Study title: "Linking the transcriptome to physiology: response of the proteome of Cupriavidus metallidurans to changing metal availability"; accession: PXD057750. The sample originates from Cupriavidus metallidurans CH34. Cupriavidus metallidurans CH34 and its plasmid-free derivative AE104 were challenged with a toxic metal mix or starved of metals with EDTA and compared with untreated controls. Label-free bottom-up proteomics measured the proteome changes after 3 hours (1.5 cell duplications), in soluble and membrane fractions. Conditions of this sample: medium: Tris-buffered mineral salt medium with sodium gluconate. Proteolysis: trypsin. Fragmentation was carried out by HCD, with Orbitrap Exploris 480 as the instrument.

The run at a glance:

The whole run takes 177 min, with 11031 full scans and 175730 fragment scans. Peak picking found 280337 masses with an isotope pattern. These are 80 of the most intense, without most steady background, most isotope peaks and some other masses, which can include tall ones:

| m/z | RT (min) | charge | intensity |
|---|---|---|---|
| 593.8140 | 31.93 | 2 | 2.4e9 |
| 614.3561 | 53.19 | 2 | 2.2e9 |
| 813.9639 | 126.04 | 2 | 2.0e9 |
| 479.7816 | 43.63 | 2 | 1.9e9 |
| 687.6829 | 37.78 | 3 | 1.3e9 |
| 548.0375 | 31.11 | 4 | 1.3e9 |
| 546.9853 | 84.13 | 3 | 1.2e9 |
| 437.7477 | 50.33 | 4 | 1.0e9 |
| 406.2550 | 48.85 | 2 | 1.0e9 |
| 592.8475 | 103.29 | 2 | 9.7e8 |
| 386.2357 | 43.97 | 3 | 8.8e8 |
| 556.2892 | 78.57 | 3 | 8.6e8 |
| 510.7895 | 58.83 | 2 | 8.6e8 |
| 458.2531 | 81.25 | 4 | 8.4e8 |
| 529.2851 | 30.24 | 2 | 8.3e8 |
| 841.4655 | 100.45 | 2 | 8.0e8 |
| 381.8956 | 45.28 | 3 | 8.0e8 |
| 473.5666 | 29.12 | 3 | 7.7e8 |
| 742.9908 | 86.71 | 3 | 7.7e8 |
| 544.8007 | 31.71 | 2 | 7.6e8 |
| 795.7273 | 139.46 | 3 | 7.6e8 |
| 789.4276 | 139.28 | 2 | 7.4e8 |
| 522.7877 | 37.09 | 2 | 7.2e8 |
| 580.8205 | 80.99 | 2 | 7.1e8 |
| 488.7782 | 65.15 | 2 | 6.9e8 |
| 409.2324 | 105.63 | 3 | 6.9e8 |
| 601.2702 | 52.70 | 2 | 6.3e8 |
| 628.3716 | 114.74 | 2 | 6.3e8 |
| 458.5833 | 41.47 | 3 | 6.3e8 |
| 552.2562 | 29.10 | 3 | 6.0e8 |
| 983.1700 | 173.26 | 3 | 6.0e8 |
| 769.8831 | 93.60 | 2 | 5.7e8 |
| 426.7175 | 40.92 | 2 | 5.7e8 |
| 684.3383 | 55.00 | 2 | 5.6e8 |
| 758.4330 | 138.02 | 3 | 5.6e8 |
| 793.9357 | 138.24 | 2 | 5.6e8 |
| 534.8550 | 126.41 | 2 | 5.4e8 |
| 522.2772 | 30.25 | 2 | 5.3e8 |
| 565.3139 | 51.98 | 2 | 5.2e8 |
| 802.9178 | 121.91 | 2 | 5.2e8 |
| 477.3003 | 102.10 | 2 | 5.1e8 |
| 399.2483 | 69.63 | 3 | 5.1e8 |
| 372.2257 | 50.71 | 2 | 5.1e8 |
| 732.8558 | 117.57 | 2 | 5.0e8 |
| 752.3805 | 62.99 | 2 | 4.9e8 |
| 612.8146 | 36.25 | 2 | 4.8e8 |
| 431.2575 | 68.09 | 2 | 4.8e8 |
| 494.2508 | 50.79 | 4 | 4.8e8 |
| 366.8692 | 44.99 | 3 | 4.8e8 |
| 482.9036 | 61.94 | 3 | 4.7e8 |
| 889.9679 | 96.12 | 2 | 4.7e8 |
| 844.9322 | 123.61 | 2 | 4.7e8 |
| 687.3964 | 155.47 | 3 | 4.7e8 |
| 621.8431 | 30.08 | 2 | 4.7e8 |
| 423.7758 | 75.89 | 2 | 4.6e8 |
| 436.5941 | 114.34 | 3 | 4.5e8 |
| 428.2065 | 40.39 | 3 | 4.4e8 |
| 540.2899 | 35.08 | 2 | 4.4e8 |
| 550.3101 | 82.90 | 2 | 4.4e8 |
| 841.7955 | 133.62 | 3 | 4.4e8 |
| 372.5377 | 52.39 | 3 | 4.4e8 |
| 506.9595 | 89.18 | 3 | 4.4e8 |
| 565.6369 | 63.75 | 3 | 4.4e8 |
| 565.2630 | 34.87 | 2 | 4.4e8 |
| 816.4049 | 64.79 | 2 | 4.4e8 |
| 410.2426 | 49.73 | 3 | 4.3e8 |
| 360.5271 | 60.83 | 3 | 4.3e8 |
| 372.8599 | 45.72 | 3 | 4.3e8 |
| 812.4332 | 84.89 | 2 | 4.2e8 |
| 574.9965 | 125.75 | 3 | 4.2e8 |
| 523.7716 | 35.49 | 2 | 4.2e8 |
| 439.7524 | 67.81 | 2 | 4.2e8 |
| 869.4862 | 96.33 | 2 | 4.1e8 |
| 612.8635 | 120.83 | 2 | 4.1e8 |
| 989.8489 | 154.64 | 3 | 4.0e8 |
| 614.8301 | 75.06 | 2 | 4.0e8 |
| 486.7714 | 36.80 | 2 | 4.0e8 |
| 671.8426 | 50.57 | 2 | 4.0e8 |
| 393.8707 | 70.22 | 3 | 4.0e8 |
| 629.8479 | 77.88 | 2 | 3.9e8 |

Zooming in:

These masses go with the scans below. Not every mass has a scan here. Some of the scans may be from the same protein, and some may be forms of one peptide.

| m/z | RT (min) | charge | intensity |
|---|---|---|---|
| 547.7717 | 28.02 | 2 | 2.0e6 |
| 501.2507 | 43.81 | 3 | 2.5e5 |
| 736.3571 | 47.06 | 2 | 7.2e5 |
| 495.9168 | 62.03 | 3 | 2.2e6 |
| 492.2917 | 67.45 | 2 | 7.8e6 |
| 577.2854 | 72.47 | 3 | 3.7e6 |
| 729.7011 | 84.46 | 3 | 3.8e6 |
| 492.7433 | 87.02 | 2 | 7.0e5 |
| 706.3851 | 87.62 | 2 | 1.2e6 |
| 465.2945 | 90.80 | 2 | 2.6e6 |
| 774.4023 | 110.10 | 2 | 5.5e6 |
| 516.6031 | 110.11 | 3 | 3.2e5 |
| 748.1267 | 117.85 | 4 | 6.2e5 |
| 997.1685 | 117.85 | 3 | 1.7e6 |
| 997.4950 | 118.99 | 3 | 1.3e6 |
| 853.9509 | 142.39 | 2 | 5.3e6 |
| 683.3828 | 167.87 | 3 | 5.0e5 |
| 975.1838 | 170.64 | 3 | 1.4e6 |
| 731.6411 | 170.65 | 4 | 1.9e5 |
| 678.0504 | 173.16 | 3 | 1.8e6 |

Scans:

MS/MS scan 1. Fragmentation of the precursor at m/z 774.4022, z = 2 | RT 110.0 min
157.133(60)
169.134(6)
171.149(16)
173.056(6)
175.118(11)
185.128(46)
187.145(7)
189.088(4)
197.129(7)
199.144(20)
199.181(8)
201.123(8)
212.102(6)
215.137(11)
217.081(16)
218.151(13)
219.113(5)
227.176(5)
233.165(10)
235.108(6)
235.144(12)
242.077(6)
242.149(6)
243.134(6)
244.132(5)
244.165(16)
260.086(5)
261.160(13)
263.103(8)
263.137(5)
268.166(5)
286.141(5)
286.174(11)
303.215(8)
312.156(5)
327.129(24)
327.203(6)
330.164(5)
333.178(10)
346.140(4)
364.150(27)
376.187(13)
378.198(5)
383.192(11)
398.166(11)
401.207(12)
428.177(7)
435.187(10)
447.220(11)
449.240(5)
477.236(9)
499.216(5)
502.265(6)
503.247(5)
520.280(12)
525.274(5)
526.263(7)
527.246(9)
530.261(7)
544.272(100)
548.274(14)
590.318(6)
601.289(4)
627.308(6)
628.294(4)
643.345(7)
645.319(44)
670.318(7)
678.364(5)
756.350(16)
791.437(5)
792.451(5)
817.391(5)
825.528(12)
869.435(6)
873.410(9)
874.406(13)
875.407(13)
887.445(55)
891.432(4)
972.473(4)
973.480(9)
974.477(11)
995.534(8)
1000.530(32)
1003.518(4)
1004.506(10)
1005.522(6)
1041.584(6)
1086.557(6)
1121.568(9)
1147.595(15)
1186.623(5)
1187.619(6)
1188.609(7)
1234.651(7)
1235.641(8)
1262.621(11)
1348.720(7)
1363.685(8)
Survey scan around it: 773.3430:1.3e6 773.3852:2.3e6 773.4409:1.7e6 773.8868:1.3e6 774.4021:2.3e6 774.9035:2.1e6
Putative IDs:
  ALTDFLLETPNDAK (confidence 0.99)
Ions assigned: y2 = 218.151 | y3 = 333.178 | y4 = 447.220 | y5 = 544.272 | y6 = 645.319 | y8 = 887.445 | y9 = 1000.530 | y10 = 1147.595 | y11 = 1262.621 | y12 = 1363.685 | b2 = 185.128 | b3 = 286.174 | b4 = 401.207 | b5 = 548.274 | y2-NH3 = 201.123 | y5-H2O = 526.263 | y5-NH3 = 527.246 | y6-H2O = 627.308 | y6-NH3 = 628.294 | y7-H2O = 756.350 | y8-H2O = 869.435 | b3-H2O = 268.166 | b4-H2O = 383.192 | b5-H2O = 530.261 | b6-H2O = 643.345 | a2 = 157.133 | int. LT-CO = 187.145 | int. TD-CO = 189.088 | int. LT-H2O = 197.129 | int. LL-CO = 199.181 | int. PN = 212.102 | int. LT = 215.137 | int. TD = 217.081 | int. LL = 227.176 | int. FL-CO = 233.165 | int. DF-CO = 235.108 | int. LE = 243.134 | int. FL = 261.160 | int. DF = 263.103 | int. LTD-H2O = 312.156 | int. PND = 327.129 | int. LTD = 330.164 | int. TDF-H2O = 346.140 | int. TDF = 364.150 | int. DFL = 376.187 | int. PNDA = 398.166 | int. TPND = 428.177 | int. LTDF = 477.236
Apparently also in the isolation window: GDSVTLVGFGSFSSGK, 2+, precursor 772.88. Ions: b2 = 173.056 | b3 = 260.086 | y4 = 378.198 | y9 = 873.410 | y10 = 972.473

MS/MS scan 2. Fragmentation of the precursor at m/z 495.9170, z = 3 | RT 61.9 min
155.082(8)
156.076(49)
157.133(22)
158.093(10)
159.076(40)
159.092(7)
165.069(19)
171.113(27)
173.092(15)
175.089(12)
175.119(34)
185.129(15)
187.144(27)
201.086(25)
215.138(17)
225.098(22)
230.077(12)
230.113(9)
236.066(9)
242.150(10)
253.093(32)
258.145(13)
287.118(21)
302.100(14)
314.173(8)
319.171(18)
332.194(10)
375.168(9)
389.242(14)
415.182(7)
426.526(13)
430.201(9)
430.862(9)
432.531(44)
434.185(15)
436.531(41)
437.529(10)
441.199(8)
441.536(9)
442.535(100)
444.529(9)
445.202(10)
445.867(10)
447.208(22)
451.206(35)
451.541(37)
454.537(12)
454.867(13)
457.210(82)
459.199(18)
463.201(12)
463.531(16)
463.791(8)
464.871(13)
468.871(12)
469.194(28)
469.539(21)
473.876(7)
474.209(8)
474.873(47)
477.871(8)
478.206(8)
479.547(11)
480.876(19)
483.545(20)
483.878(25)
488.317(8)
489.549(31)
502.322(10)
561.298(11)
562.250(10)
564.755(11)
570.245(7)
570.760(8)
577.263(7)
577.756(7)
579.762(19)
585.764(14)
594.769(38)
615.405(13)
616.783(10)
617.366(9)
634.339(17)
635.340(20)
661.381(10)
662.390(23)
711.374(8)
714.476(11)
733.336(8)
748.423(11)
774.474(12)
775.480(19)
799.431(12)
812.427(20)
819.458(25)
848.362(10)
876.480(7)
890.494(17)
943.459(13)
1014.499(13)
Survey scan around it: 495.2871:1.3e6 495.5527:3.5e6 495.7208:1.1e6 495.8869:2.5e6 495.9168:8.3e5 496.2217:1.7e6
Putative IDs:
  SAAEIAMTELHAGGK (confidence 0.90)
Ions assigned: y4 = 332.194 | y7 = 711.374 | y8 = 812.427 | y9 = 943.459 | y10 = 1014.499 | b2 = 159.076 | b3 = 230.113

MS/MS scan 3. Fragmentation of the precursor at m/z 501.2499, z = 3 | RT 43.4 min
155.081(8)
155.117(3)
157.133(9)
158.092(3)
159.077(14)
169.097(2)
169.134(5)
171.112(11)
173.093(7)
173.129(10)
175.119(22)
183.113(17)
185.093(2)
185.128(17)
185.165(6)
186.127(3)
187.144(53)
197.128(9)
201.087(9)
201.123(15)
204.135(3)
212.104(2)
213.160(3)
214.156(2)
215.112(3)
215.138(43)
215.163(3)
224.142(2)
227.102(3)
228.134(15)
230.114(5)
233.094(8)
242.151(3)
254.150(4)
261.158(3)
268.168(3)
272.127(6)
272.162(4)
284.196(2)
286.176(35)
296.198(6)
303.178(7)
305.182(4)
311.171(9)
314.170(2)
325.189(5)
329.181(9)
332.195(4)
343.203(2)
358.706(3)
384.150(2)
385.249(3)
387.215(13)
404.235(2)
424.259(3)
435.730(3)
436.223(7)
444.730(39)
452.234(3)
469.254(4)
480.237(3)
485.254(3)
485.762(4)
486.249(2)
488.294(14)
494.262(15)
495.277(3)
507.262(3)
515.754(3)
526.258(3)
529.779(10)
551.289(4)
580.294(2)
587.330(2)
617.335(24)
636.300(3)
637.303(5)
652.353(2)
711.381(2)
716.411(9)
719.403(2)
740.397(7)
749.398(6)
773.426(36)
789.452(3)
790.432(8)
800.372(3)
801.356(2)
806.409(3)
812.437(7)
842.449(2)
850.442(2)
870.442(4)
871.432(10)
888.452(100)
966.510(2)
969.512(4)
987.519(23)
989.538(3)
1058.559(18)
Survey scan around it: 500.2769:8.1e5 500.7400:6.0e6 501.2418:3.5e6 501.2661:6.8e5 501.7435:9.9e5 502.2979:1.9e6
Relative to scan 2, this peptide measures about 16.00 Da heavier. The peaks in common include scan 2's b2, b3, y4, y7 and y8.
Putative IDs:
  SAAEIAM[+15.9949]TELHAGGK (confidence 0.90)
Ions assigned: y2 = 204.135 | y3 = 261.158 | y4 = 332.195 | y5 = 469.254 | y7 = 711.381 | y8 = 812.437 | y9++ = 480.237 | y10++ = 515.754 | b2 = 159.077 | b3 = 230.114 | y5-NH3 = 452.234 | y10-CH4SO = 966.510 | b3-H2O = 212.104

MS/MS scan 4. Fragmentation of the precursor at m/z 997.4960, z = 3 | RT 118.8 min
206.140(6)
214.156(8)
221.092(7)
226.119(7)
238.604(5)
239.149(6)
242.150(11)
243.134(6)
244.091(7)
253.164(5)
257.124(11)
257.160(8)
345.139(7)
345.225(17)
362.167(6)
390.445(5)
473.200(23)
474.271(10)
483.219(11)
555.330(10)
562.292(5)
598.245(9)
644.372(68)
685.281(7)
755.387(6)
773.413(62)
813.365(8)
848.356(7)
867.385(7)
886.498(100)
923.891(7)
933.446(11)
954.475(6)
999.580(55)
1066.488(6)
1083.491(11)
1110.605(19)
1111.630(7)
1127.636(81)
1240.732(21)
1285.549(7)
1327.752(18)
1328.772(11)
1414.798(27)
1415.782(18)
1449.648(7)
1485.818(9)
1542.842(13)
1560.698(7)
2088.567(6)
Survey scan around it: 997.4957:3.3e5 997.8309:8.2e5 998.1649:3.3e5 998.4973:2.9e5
Putative IDs:
  TDQQKPQQEN[+0.9840]SYGASSIQILEGLEAVR (confidence 0.85)
Ions assigned: y3 = 345.225 | y4 = 474.271 | y6 = 644.372 | y7 = 773.413 | y8 = 886.498 | y9 = 999.580 | y10 = 1127.636 | y11 = 1240.732 | y12 = 1327.752 | y13 = 1414.798 | y14 = 1485.818 | y15 = 1542.842 | b3 = 345.139 | b4 = 473.200 | b8 = 954.475 | b9 = 1083.491 | b11 = 1285.549 | y2-NH3 = 257.160 | y10-NH3 = 1110.605 | y10-H2O++ = 555.330 | b9-NH3 = 1066.488 | b17-NH3++ = 923.891 | int. IQ-CO = 214.156 | int. YG = 221.092 | int. PQ = 226.119 | int. IQ = 242.150 | int. LE = 243.134 | int. DQ = 244.091 | int. QQ = 257.124 | int. PQQE = 483.219 | int. PQQEN[+0.9840] = 598.245 | int. PQQEN[+0.9840]S = 685.281

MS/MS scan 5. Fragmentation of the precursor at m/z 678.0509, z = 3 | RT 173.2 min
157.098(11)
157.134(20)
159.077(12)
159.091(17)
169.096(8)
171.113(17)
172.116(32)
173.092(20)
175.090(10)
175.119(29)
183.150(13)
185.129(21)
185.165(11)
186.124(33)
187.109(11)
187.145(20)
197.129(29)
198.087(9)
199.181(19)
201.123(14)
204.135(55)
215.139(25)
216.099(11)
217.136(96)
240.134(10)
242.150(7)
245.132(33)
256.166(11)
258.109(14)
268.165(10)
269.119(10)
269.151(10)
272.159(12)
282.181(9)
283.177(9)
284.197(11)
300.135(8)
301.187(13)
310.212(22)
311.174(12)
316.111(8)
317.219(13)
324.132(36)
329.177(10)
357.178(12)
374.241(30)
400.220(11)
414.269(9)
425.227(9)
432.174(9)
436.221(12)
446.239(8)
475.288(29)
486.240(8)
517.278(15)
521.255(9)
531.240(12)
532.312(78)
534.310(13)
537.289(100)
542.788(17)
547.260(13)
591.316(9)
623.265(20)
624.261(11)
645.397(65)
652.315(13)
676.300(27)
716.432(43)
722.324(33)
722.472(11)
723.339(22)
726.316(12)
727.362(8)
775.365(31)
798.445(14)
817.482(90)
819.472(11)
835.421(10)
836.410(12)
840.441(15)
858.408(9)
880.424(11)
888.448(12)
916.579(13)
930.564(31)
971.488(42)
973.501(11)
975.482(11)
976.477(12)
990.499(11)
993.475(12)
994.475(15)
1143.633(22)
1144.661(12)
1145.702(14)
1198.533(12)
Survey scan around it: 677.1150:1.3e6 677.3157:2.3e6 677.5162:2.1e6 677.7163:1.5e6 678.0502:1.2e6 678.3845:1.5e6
Putative IDs:
  MLSSQEVLTLITALGTGIGK (confidence 0.99)
Ions assigned: y2 = 204.135 | y3 = 317.219 | y4 = 374.241 | y5 = 475.288 | y6 = 532.312 | y7 = 645.397 | y8 = 716.432 | y9 = 817.482 | y10 = 930.564 | b2 = 245.132 | b5 = 547.260 | b6 = 676.300 | b7 = 775.365 | b8 = 888.448 | y2-H2O = 186.124 | y2-NH3 = 187.109 | b9-H2O = 971.488 | a2 = 217.136 | int. GTG-H2O = 198.087 | int. GTG = 216.099 | int. ALG = 242.150 | int. LGT = 272.159 | int. QEV = 357.178 | int. SSQE = 432.174
Apparently also in the isolation window: DAHPMAVLTGLVGAMSAFYHDAMDIDDPHQR, 5+, precursor 677.11. Ions: y1 = 175.119 | b3 = 324.132 | y4 = 537.289 | b6 = 623.265 | y5 = 652.315 | b8 = 835.421 | y7 = 880.424

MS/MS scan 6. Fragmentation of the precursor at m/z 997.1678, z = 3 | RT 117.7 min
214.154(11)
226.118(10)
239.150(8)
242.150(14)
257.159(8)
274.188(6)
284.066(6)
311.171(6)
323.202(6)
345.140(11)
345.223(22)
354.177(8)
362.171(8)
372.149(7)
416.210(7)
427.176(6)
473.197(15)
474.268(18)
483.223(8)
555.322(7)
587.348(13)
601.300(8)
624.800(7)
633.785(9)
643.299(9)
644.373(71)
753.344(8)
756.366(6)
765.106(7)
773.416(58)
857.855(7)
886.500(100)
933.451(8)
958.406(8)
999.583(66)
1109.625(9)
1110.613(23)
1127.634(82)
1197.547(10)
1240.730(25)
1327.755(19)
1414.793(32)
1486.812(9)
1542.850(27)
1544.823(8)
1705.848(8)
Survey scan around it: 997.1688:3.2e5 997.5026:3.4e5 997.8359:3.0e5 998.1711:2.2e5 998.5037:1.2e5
Compared with scan 4, this peptide measures about 0.98 Da lighter. The peaks in common include scan 4's y7, y8, y9, y10, y11, y12, y13 and y15.
Putative IDs:
  TDQQKPQQENSYGASSIQILEGLEAVR (confidence 0.99)
Ions assigned: y2 = 274.188 | y3 = 345.223 | y4 = 474.268 | y5 = 587.348 | y6 = 644.373 | y7 = 773.416 | y8 = 886.500 | y9 = 999.583 | y10 = 1127.634 | y11 = 1240.730 | y12 = 1327.755 | y13 = 1414.793 | y15 = 1542.850 | b3 = 345.140 | b4 = 473.197 | b5 = 601.300 | b10 = 1197.547 | y2-NH3 = 257.159 | y10-H2O = 1109.625 | y10-NH3 = 1110.613 | y10-H2O++ = 555.322 | b11-H2O++ = 633.785 | int. IQ-CO = 214.154 | int. PQ = 226.118 | int. IQ = 242.150 | int. PQQ = 354.177 | int. DQQ = 372.149 | int. PQQE = 483.223

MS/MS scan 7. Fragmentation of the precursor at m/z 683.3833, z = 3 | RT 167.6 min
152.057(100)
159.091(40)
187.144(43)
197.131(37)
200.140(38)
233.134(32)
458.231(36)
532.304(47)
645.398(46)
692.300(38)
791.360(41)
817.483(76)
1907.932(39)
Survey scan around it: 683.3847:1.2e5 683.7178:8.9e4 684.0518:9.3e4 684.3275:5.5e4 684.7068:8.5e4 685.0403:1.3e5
Relative to scan 5, this peptide measures about 16.00 Da heavier. The peaks in common include that scan's y6, y7 and y9. Shifted by that mass: scan 5's b6 to 692.300, b7 to 791.360.
Putative IDs:
  M[+15.9949]LSSQEVLTLITALGTGIGK (confidence 0.90)
Ions assigned: y6 = 532.304 | y7 = 645.398 | y9 = 817.483 | b6 = 692.300 | b7 = 791.360 | b2-CH4SO = 197.131 | a2 = 233.134

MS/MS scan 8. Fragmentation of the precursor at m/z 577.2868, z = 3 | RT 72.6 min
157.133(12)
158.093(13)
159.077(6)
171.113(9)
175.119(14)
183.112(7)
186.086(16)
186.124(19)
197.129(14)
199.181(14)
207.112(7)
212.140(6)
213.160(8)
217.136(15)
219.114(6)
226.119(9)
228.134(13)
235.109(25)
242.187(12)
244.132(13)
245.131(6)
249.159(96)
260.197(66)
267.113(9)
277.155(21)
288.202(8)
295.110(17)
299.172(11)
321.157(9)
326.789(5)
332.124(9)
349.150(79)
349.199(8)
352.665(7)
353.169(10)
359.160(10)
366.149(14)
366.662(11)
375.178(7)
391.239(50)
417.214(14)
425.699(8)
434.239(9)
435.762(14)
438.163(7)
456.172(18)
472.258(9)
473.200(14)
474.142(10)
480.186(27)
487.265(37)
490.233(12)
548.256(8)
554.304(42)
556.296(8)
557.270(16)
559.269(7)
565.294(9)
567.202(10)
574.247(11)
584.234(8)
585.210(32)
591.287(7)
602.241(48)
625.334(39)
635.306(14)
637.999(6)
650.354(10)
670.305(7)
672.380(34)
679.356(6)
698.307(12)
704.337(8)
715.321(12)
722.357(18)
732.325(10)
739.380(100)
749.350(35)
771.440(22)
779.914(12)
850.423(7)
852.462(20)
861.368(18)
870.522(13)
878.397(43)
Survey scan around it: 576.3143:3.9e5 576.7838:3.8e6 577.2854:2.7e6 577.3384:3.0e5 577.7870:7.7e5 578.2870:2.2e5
Putative IDs:
  YIKDDNELNAYMLK (confidence 0.99)
Ions assigned: y2 = 260.197 | y3 = 391.239 | y4 = 554.304 | y5 = 625.334 | y6 = 739.380 | y7 = 852.462 | b2 = 277.155 | b5 = 635.306 | b6 = 749.350 | b6++ = 375.178 | b7 = 878.397 | b11++ = 670.305 | y2-H2O = 242.187 | y6-NH3 = 722.357 | b6-NH3 = 732.325 | b6-NH3++ = 366.662 | b7-NH3 = 861.368 | a2 = 249.159 | int. LNA = 299.172 | int. NAY = 349.150 | int. AYM = 366.149 | int. KDDN = 473.200

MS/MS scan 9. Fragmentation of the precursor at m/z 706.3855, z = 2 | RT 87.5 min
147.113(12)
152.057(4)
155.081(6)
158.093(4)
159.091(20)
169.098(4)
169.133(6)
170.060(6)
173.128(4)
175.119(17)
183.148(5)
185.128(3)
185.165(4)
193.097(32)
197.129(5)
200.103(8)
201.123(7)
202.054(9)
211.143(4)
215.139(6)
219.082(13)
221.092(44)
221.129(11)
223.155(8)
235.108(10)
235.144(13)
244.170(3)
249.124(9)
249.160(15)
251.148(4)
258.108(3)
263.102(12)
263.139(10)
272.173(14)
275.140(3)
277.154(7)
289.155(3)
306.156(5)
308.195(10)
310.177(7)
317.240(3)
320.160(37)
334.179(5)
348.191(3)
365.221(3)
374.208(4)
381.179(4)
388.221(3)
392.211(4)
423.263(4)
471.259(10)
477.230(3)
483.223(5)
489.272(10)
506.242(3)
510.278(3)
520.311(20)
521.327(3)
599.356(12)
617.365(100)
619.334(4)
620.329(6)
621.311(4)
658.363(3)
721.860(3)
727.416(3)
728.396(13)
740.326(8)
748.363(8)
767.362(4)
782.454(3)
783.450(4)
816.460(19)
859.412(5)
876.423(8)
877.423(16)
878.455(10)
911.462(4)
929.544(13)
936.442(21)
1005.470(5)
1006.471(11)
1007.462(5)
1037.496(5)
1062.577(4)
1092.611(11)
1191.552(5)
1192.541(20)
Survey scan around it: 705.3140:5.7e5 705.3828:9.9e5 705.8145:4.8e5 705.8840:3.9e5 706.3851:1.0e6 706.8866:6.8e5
Putative IDs:
  GYVYIAQPPLYK (confidence 0.99)
Ions assigned: y1 = 147.113 | y2 = 310.177 | y3 = 423.263 | y4 = 520.311 | y5 = 617.365 | y7 = 816.460 | y8 = 929.544 | y9 = 1092.611 | b2 = 221.092 | b3 = 320.160 | b4 = 483.223 | y6-NH3 = 728.396 | a2 = 193.097 | int. PPL = 308.195 | int. YIA = 348.191 | int. PLY = 374.208 | int. PPLY = 471.259
Apparently also in the isolation window: AM[+15.9949]WEQELAEMR, 2+, precursor 705.31. Ions: y1 = 175.119 | b2 = 219.082 | y4 = 506.242 | y6 = 748.363 | y7 = 876.423 | y8 = 1005.470 | y9 = 1191.552

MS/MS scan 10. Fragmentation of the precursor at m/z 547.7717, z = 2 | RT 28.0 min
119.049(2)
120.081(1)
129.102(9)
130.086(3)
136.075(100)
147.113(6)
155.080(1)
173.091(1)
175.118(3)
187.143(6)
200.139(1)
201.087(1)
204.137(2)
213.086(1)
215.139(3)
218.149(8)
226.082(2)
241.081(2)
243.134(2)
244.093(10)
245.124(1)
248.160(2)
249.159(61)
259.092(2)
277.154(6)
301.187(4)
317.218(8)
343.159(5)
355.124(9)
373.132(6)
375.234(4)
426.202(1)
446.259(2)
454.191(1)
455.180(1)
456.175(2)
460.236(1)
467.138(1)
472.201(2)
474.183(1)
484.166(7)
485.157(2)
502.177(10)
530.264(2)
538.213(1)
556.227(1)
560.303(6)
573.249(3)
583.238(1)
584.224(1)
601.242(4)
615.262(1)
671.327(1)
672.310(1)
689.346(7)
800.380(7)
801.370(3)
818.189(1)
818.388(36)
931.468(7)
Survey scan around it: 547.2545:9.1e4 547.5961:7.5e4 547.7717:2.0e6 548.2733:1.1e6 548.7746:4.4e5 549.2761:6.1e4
Putative IDs:
  YIEENEVAK (confidence 0.99)
Ions assigned: y1 = 147.113 | y2 = 218.149 | y3 = 317.218 | y4 = 446.259 | y5 = 560.303 | y6 = 689.346 | y7 = 818.388 | y8 = 931.468 | b2 = 277.154 | y1-H2O = 129.102 | y1-NH3 = 130.086 | y2-H2O = 200.139 | y7-H2O = 800.380 | a2 = 249.159 | int. IE-CO = 215.139 | int. EN-H2O = 226.082 | int. EE-H2O = 241.081 | int. IE = 243.134 | int. EN = 244.093 | int. EE = 259.092 | int. NEV = 343.159 | int. EEN-H2O = 355.124 | int. EEN = 373.132 | int. ENEV = 472.201 | int. EENE = 502.177 | Imm-Y = 136.075

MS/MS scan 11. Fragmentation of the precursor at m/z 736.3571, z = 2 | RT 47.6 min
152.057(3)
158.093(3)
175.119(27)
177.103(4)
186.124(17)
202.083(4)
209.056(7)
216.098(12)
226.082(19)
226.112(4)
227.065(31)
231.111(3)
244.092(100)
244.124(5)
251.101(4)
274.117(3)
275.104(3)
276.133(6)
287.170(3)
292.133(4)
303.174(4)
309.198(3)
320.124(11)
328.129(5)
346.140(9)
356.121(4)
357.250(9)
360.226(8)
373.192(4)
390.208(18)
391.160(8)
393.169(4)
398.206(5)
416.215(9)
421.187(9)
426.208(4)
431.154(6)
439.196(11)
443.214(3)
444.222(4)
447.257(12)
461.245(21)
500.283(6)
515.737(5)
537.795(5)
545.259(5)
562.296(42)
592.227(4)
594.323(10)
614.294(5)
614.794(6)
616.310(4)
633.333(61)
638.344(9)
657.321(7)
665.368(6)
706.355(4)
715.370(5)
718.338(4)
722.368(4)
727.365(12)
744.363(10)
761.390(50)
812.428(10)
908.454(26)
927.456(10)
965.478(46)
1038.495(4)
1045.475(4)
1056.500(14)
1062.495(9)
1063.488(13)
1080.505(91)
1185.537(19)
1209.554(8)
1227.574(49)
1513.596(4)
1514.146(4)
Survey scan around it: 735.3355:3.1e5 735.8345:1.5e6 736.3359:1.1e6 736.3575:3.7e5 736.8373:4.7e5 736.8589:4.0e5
Putative IDs:
  TGKEEDFAFSGGVK (confidence 0.90)
Ions assigned: y4 = 360.226 | y5 = 447.257 | y6 = 594.323 | y7 = 665.368 | y8 = 812.428 | y9 = 927.456 | y10 = 1056.500 | y11 = 1185.537 | y12++ = 657.321 | b3 = 287.170 | b4 = 416.215 | b5 = 545.259 | y10-H2O = 1038.495 | b4-H2O = 398.206

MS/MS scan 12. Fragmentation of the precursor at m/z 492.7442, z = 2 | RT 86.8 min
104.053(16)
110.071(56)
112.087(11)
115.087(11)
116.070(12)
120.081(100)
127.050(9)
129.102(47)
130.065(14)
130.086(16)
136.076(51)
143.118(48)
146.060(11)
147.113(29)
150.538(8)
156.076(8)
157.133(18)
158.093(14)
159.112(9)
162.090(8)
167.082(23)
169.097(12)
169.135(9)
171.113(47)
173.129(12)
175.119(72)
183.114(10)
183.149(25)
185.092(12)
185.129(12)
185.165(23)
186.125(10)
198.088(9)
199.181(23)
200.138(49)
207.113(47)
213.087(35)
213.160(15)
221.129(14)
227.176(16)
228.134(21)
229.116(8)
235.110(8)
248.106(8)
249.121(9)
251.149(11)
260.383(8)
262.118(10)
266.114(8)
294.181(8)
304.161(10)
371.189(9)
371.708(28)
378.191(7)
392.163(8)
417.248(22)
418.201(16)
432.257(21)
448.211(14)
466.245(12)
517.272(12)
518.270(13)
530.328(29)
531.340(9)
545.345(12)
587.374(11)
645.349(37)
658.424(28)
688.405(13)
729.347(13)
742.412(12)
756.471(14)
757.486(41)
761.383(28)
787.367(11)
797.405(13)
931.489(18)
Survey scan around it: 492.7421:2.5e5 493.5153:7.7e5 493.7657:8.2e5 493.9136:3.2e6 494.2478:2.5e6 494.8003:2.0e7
Putative IDs:
  [-17.0265]-QMPDIIER (confidence 0.95)
Ions assigned: y1 = 175.119 | y2 = 304.161 | y3 = 417.248 | y4 = 530.328 | y5 = 645.349 | y6 = 742.412 | y6++ = 371.708 | y1-NH3 = 158.093 | Imm-M = 104.053 | Imm-R-NH3 = 112.087

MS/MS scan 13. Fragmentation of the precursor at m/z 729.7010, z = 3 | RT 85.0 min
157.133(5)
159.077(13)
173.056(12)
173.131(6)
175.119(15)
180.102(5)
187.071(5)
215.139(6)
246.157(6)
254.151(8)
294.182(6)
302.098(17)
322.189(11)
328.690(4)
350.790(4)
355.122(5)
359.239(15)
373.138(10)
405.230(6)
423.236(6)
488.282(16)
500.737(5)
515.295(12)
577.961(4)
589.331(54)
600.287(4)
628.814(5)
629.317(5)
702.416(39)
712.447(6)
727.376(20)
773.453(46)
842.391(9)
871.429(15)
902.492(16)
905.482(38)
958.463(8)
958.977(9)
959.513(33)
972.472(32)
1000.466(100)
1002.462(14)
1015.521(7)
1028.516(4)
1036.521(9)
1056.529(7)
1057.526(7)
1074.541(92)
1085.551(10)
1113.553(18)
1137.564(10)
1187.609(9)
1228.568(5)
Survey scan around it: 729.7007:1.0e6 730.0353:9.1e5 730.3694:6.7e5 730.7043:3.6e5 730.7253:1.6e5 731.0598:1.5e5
Putative IDs:
  ASLSRPDGSEIN[+0.9840]GEALTELAR (confidence 0.99)
Ions assigned: y1 = 175.119 | y2 = 246.157 | y3 = 359.239 | y4 = 488.282 | y5 = 589.331 | y6 = 702.416 | y7 = 773.453 | y8 = 902.492 | y9 = 959.513 | y10 = 1074.541 | y11 = 1187.609 | y18++ = 958.463 | b2 = 159.077 | b5 = 515.295 | b7 = 727.376 | b9 = 871.429 | b10 = 1000.466 | b10++ = 500.737 | b11 = 1113.553 | b12 = 1228.568 | y10-H2O = 1056.529 | y10-NH3 = 1057.526 | b3-H2O = 254.151 | a10 = 972.472 | a11 = 1085.551 | int. DG = 173.056 | int. GE = 187.071 | int. LT = 215.139 | int. N[+0.9840]GE = 302.098 | int. N[+0.9840]GEA = 373.138

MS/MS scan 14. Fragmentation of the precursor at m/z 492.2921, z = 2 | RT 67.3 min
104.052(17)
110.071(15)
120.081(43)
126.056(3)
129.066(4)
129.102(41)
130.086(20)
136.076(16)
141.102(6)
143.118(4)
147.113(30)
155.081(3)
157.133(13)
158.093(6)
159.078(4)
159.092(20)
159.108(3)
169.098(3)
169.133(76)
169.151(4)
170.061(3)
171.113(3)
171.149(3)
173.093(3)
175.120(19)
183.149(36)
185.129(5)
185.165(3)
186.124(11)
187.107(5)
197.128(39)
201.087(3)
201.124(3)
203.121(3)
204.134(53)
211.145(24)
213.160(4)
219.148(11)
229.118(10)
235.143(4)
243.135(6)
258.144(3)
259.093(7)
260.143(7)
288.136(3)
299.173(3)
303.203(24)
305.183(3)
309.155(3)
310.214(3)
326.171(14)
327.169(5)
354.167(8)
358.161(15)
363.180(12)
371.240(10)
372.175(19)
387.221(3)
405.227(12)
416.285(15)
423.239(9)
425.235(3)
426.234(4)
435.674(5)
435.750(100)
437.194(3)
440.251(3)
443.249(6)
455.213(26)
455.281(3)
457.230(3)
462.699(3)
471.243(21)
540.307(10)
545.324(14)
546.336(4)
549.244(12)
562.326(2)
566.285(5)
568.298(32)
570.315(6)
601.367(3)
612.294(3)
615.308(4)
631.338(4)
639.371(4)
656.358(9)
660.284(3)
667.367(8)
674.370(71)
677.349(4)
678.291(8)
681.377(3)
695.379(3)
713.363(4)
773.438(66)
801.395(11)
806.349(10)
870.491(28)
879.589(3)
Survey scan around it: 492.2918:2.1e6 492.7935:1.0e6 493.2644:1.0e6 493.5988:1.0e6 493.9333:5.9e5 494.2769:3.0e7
Putative IDs:
  LPVEELVGK (confidence 0.99)
Ions assigned: y1 = 147.113 | y2 = 204.134 | y3 = 303.203 | y4 = 416.285 | y5 = 545.324 | y6 = 674.370 | y7 = 773.438 | y7++ = 387.221 | y8 = 870.491 | y8++ = 435.750 | b2 = 211.145 | b3 = 310.214 | b5 = 568.298 | b6 = 681.377 | y1-H2O = 129.102 | y1-NH3 = 130.086 | y2-H2O = 186.124 | y2-NH3 = 187.107 | y6-H2O = 656.358 | a2 = 183.149 | int. PV-CO = 169.133 | int. LV-CO = 185.165 | int. PV = 197.128 | int. VE-CO = 201.124 | int. LV = 213.160 | int. VE = 229.118 | int. EL = 243.135 | int. EE = 259.093 | int. PVE = 326.171 | int. EEL-H2O = 354.167 | int. VEE = 358.161 | int. EEL = 372.175 | int. PVEE = 455.213 | int. VEEL = 471.243 | int. PVEELV = 667.367

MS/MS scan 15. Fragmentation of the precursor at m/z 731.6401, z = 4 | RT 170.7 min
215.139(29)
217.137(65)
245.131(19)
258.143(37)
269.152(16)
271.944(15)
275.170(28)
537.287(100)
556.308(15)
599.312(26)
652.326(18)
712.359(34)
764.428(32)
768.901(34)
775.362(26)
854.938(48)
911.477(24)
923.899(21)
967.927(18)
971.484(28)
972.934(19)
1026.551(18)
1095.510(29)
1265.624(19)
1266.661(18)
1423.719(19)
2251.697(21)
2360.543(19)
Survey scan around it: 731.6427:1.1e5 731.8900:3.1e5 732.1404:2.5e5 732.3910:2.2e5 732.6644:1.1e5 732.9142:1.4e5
Relative to scan 5, the neutral mass is about 891.40 Da heavier. Recurring here: scan 5's b2 and b7. Moved by the same mass: scan 5's y4 to 1265.624 (y11 here), y6 to 1423.719 (y13 here).
Putative IDs:
  MLSSQEVLTLITALGTGIGKEDYNLEK (confidence 0.90)
Ions assigned: y11 = 1265.624 | y13 = 1423.719 | y13++ = 712.359 | y14++ = 768.901 | y16++ = 854.938 | y17++ = 911.477 | b2 = 245.131 | b7 = 775.362 | y2-H2O = 258.143 | b9-H2O = 971.484 | a2 = 217.137 | int. LT = 215.139

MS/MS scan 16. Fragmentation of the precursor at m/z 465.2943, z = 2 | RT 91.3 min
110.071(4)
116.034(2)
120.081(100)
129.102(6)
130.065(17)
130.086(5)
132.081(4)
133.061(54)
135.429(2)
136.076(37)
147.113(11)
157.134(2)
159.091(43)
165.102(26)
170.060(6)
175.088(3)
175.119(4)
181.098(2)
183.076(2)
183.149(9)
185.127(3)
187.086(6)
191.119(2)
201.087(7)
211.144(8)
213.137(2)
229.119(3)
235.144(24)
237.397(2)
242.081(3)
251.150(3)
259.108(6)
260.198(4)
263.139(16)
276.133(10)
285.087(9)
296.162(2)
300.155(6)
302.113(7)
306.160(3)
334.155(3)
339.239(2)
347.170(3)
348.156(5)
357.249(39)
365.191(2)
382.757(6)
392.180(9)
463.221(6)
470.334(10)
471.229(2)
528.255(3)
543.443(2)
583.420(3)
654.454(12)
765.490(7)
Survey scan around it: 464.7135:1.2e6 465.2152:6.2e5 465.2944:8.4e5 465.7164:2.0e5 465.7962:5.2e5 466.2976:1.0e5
Putative IDs:
  FQAILPLK (confidence 0.99)
Ions assigned: y1 = 147.113 | y2 = 260.198 | y3 = 357.249 | y4 = 470.334 | y5 = 583.420 | y6 = 654.454 | b2 = 276.133 | b3 = 347.170 | y1-H2O = 129.102 | y1-NH3 = 130.086 | y3-H2O = 339.239 | y7-NH3 = 765.490 | b2-NH3 = 259.108 | Imm-F = 120.081

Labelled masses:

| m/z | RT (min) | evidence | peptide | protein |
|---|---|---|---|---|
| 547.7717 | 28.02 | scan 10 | YIEENEVAK | gyrB |
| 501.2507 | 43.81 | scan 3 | SAAEIAM[+15.9949]TELHAGGK | gyrB |
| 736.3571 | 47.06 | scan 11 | TGKEEDFAFSGGVK | gyrB |
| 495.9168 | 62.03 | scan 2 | SAAEIAMTELHAGGK | gyrB |
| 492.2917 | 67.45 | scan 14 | LPVEELVGK | gyrB |
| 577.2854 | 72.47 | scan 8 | YIKDDNELNAYMLK | gyrB |
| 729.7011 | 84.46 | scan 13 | ASLSRPDGSEIN[+0.9840]GEALTELAR | gyrB |
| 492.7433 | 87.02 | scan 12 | [-17.0265]-QMPDIIER | gyrB |
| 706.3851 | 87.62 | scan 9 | GYVYIAQPPLYK | gyrB |
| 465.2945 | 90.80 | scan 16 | FQAILPLK | gyrB |
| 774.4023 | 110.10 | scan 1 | ALTDFLLETPNDAK | gyrB |
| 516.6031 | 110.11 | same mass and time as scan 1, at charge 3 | ALTDFLLETPNDAK | gyrB |
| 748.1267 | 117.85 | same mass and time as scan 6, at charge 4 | TDQQKPQQENSYGASSIQILEGLEAVR | gyrB |
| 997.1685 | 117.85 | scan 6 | TDQQKPQQENSYGASSIQILEGLEAVR | gyrB |
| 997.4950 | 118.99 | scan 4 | TDQQKPQQEN[+0.9840]SYGASSIQILEGLEAVR | gyrB |
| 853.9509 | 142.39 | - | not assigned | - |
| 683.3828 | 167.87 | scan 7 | M[+15.9949]LSSQEVLTLITALGTGIGK | gyrB |
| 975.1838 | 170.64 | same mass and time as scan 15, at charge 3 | MLSSQEVLTLITALGTGIGKEDYNLEK | gyrB |
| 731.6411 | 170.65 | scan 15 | MLSSQEVLTLITALGTGIGKEDYNLEK | gyrB |
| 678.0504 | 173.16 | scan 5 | MLSSQEVLTLITALGTGIGK | gyrB |

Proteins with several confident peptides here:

- Scans 1, 2, 3, 4, 5, 6, 7, 8, 9, 10, 11, 12, 13, 14, 15 and 16: 13 peptides of DNA gyrase subunit B (gyrB, Q1LSI7). These scans cover residues 2-28, 101-115, 238-251, 324-332, 375-397, 468-475, 489-515, 545-564, 573-586 and 592-612 of its 841 residues.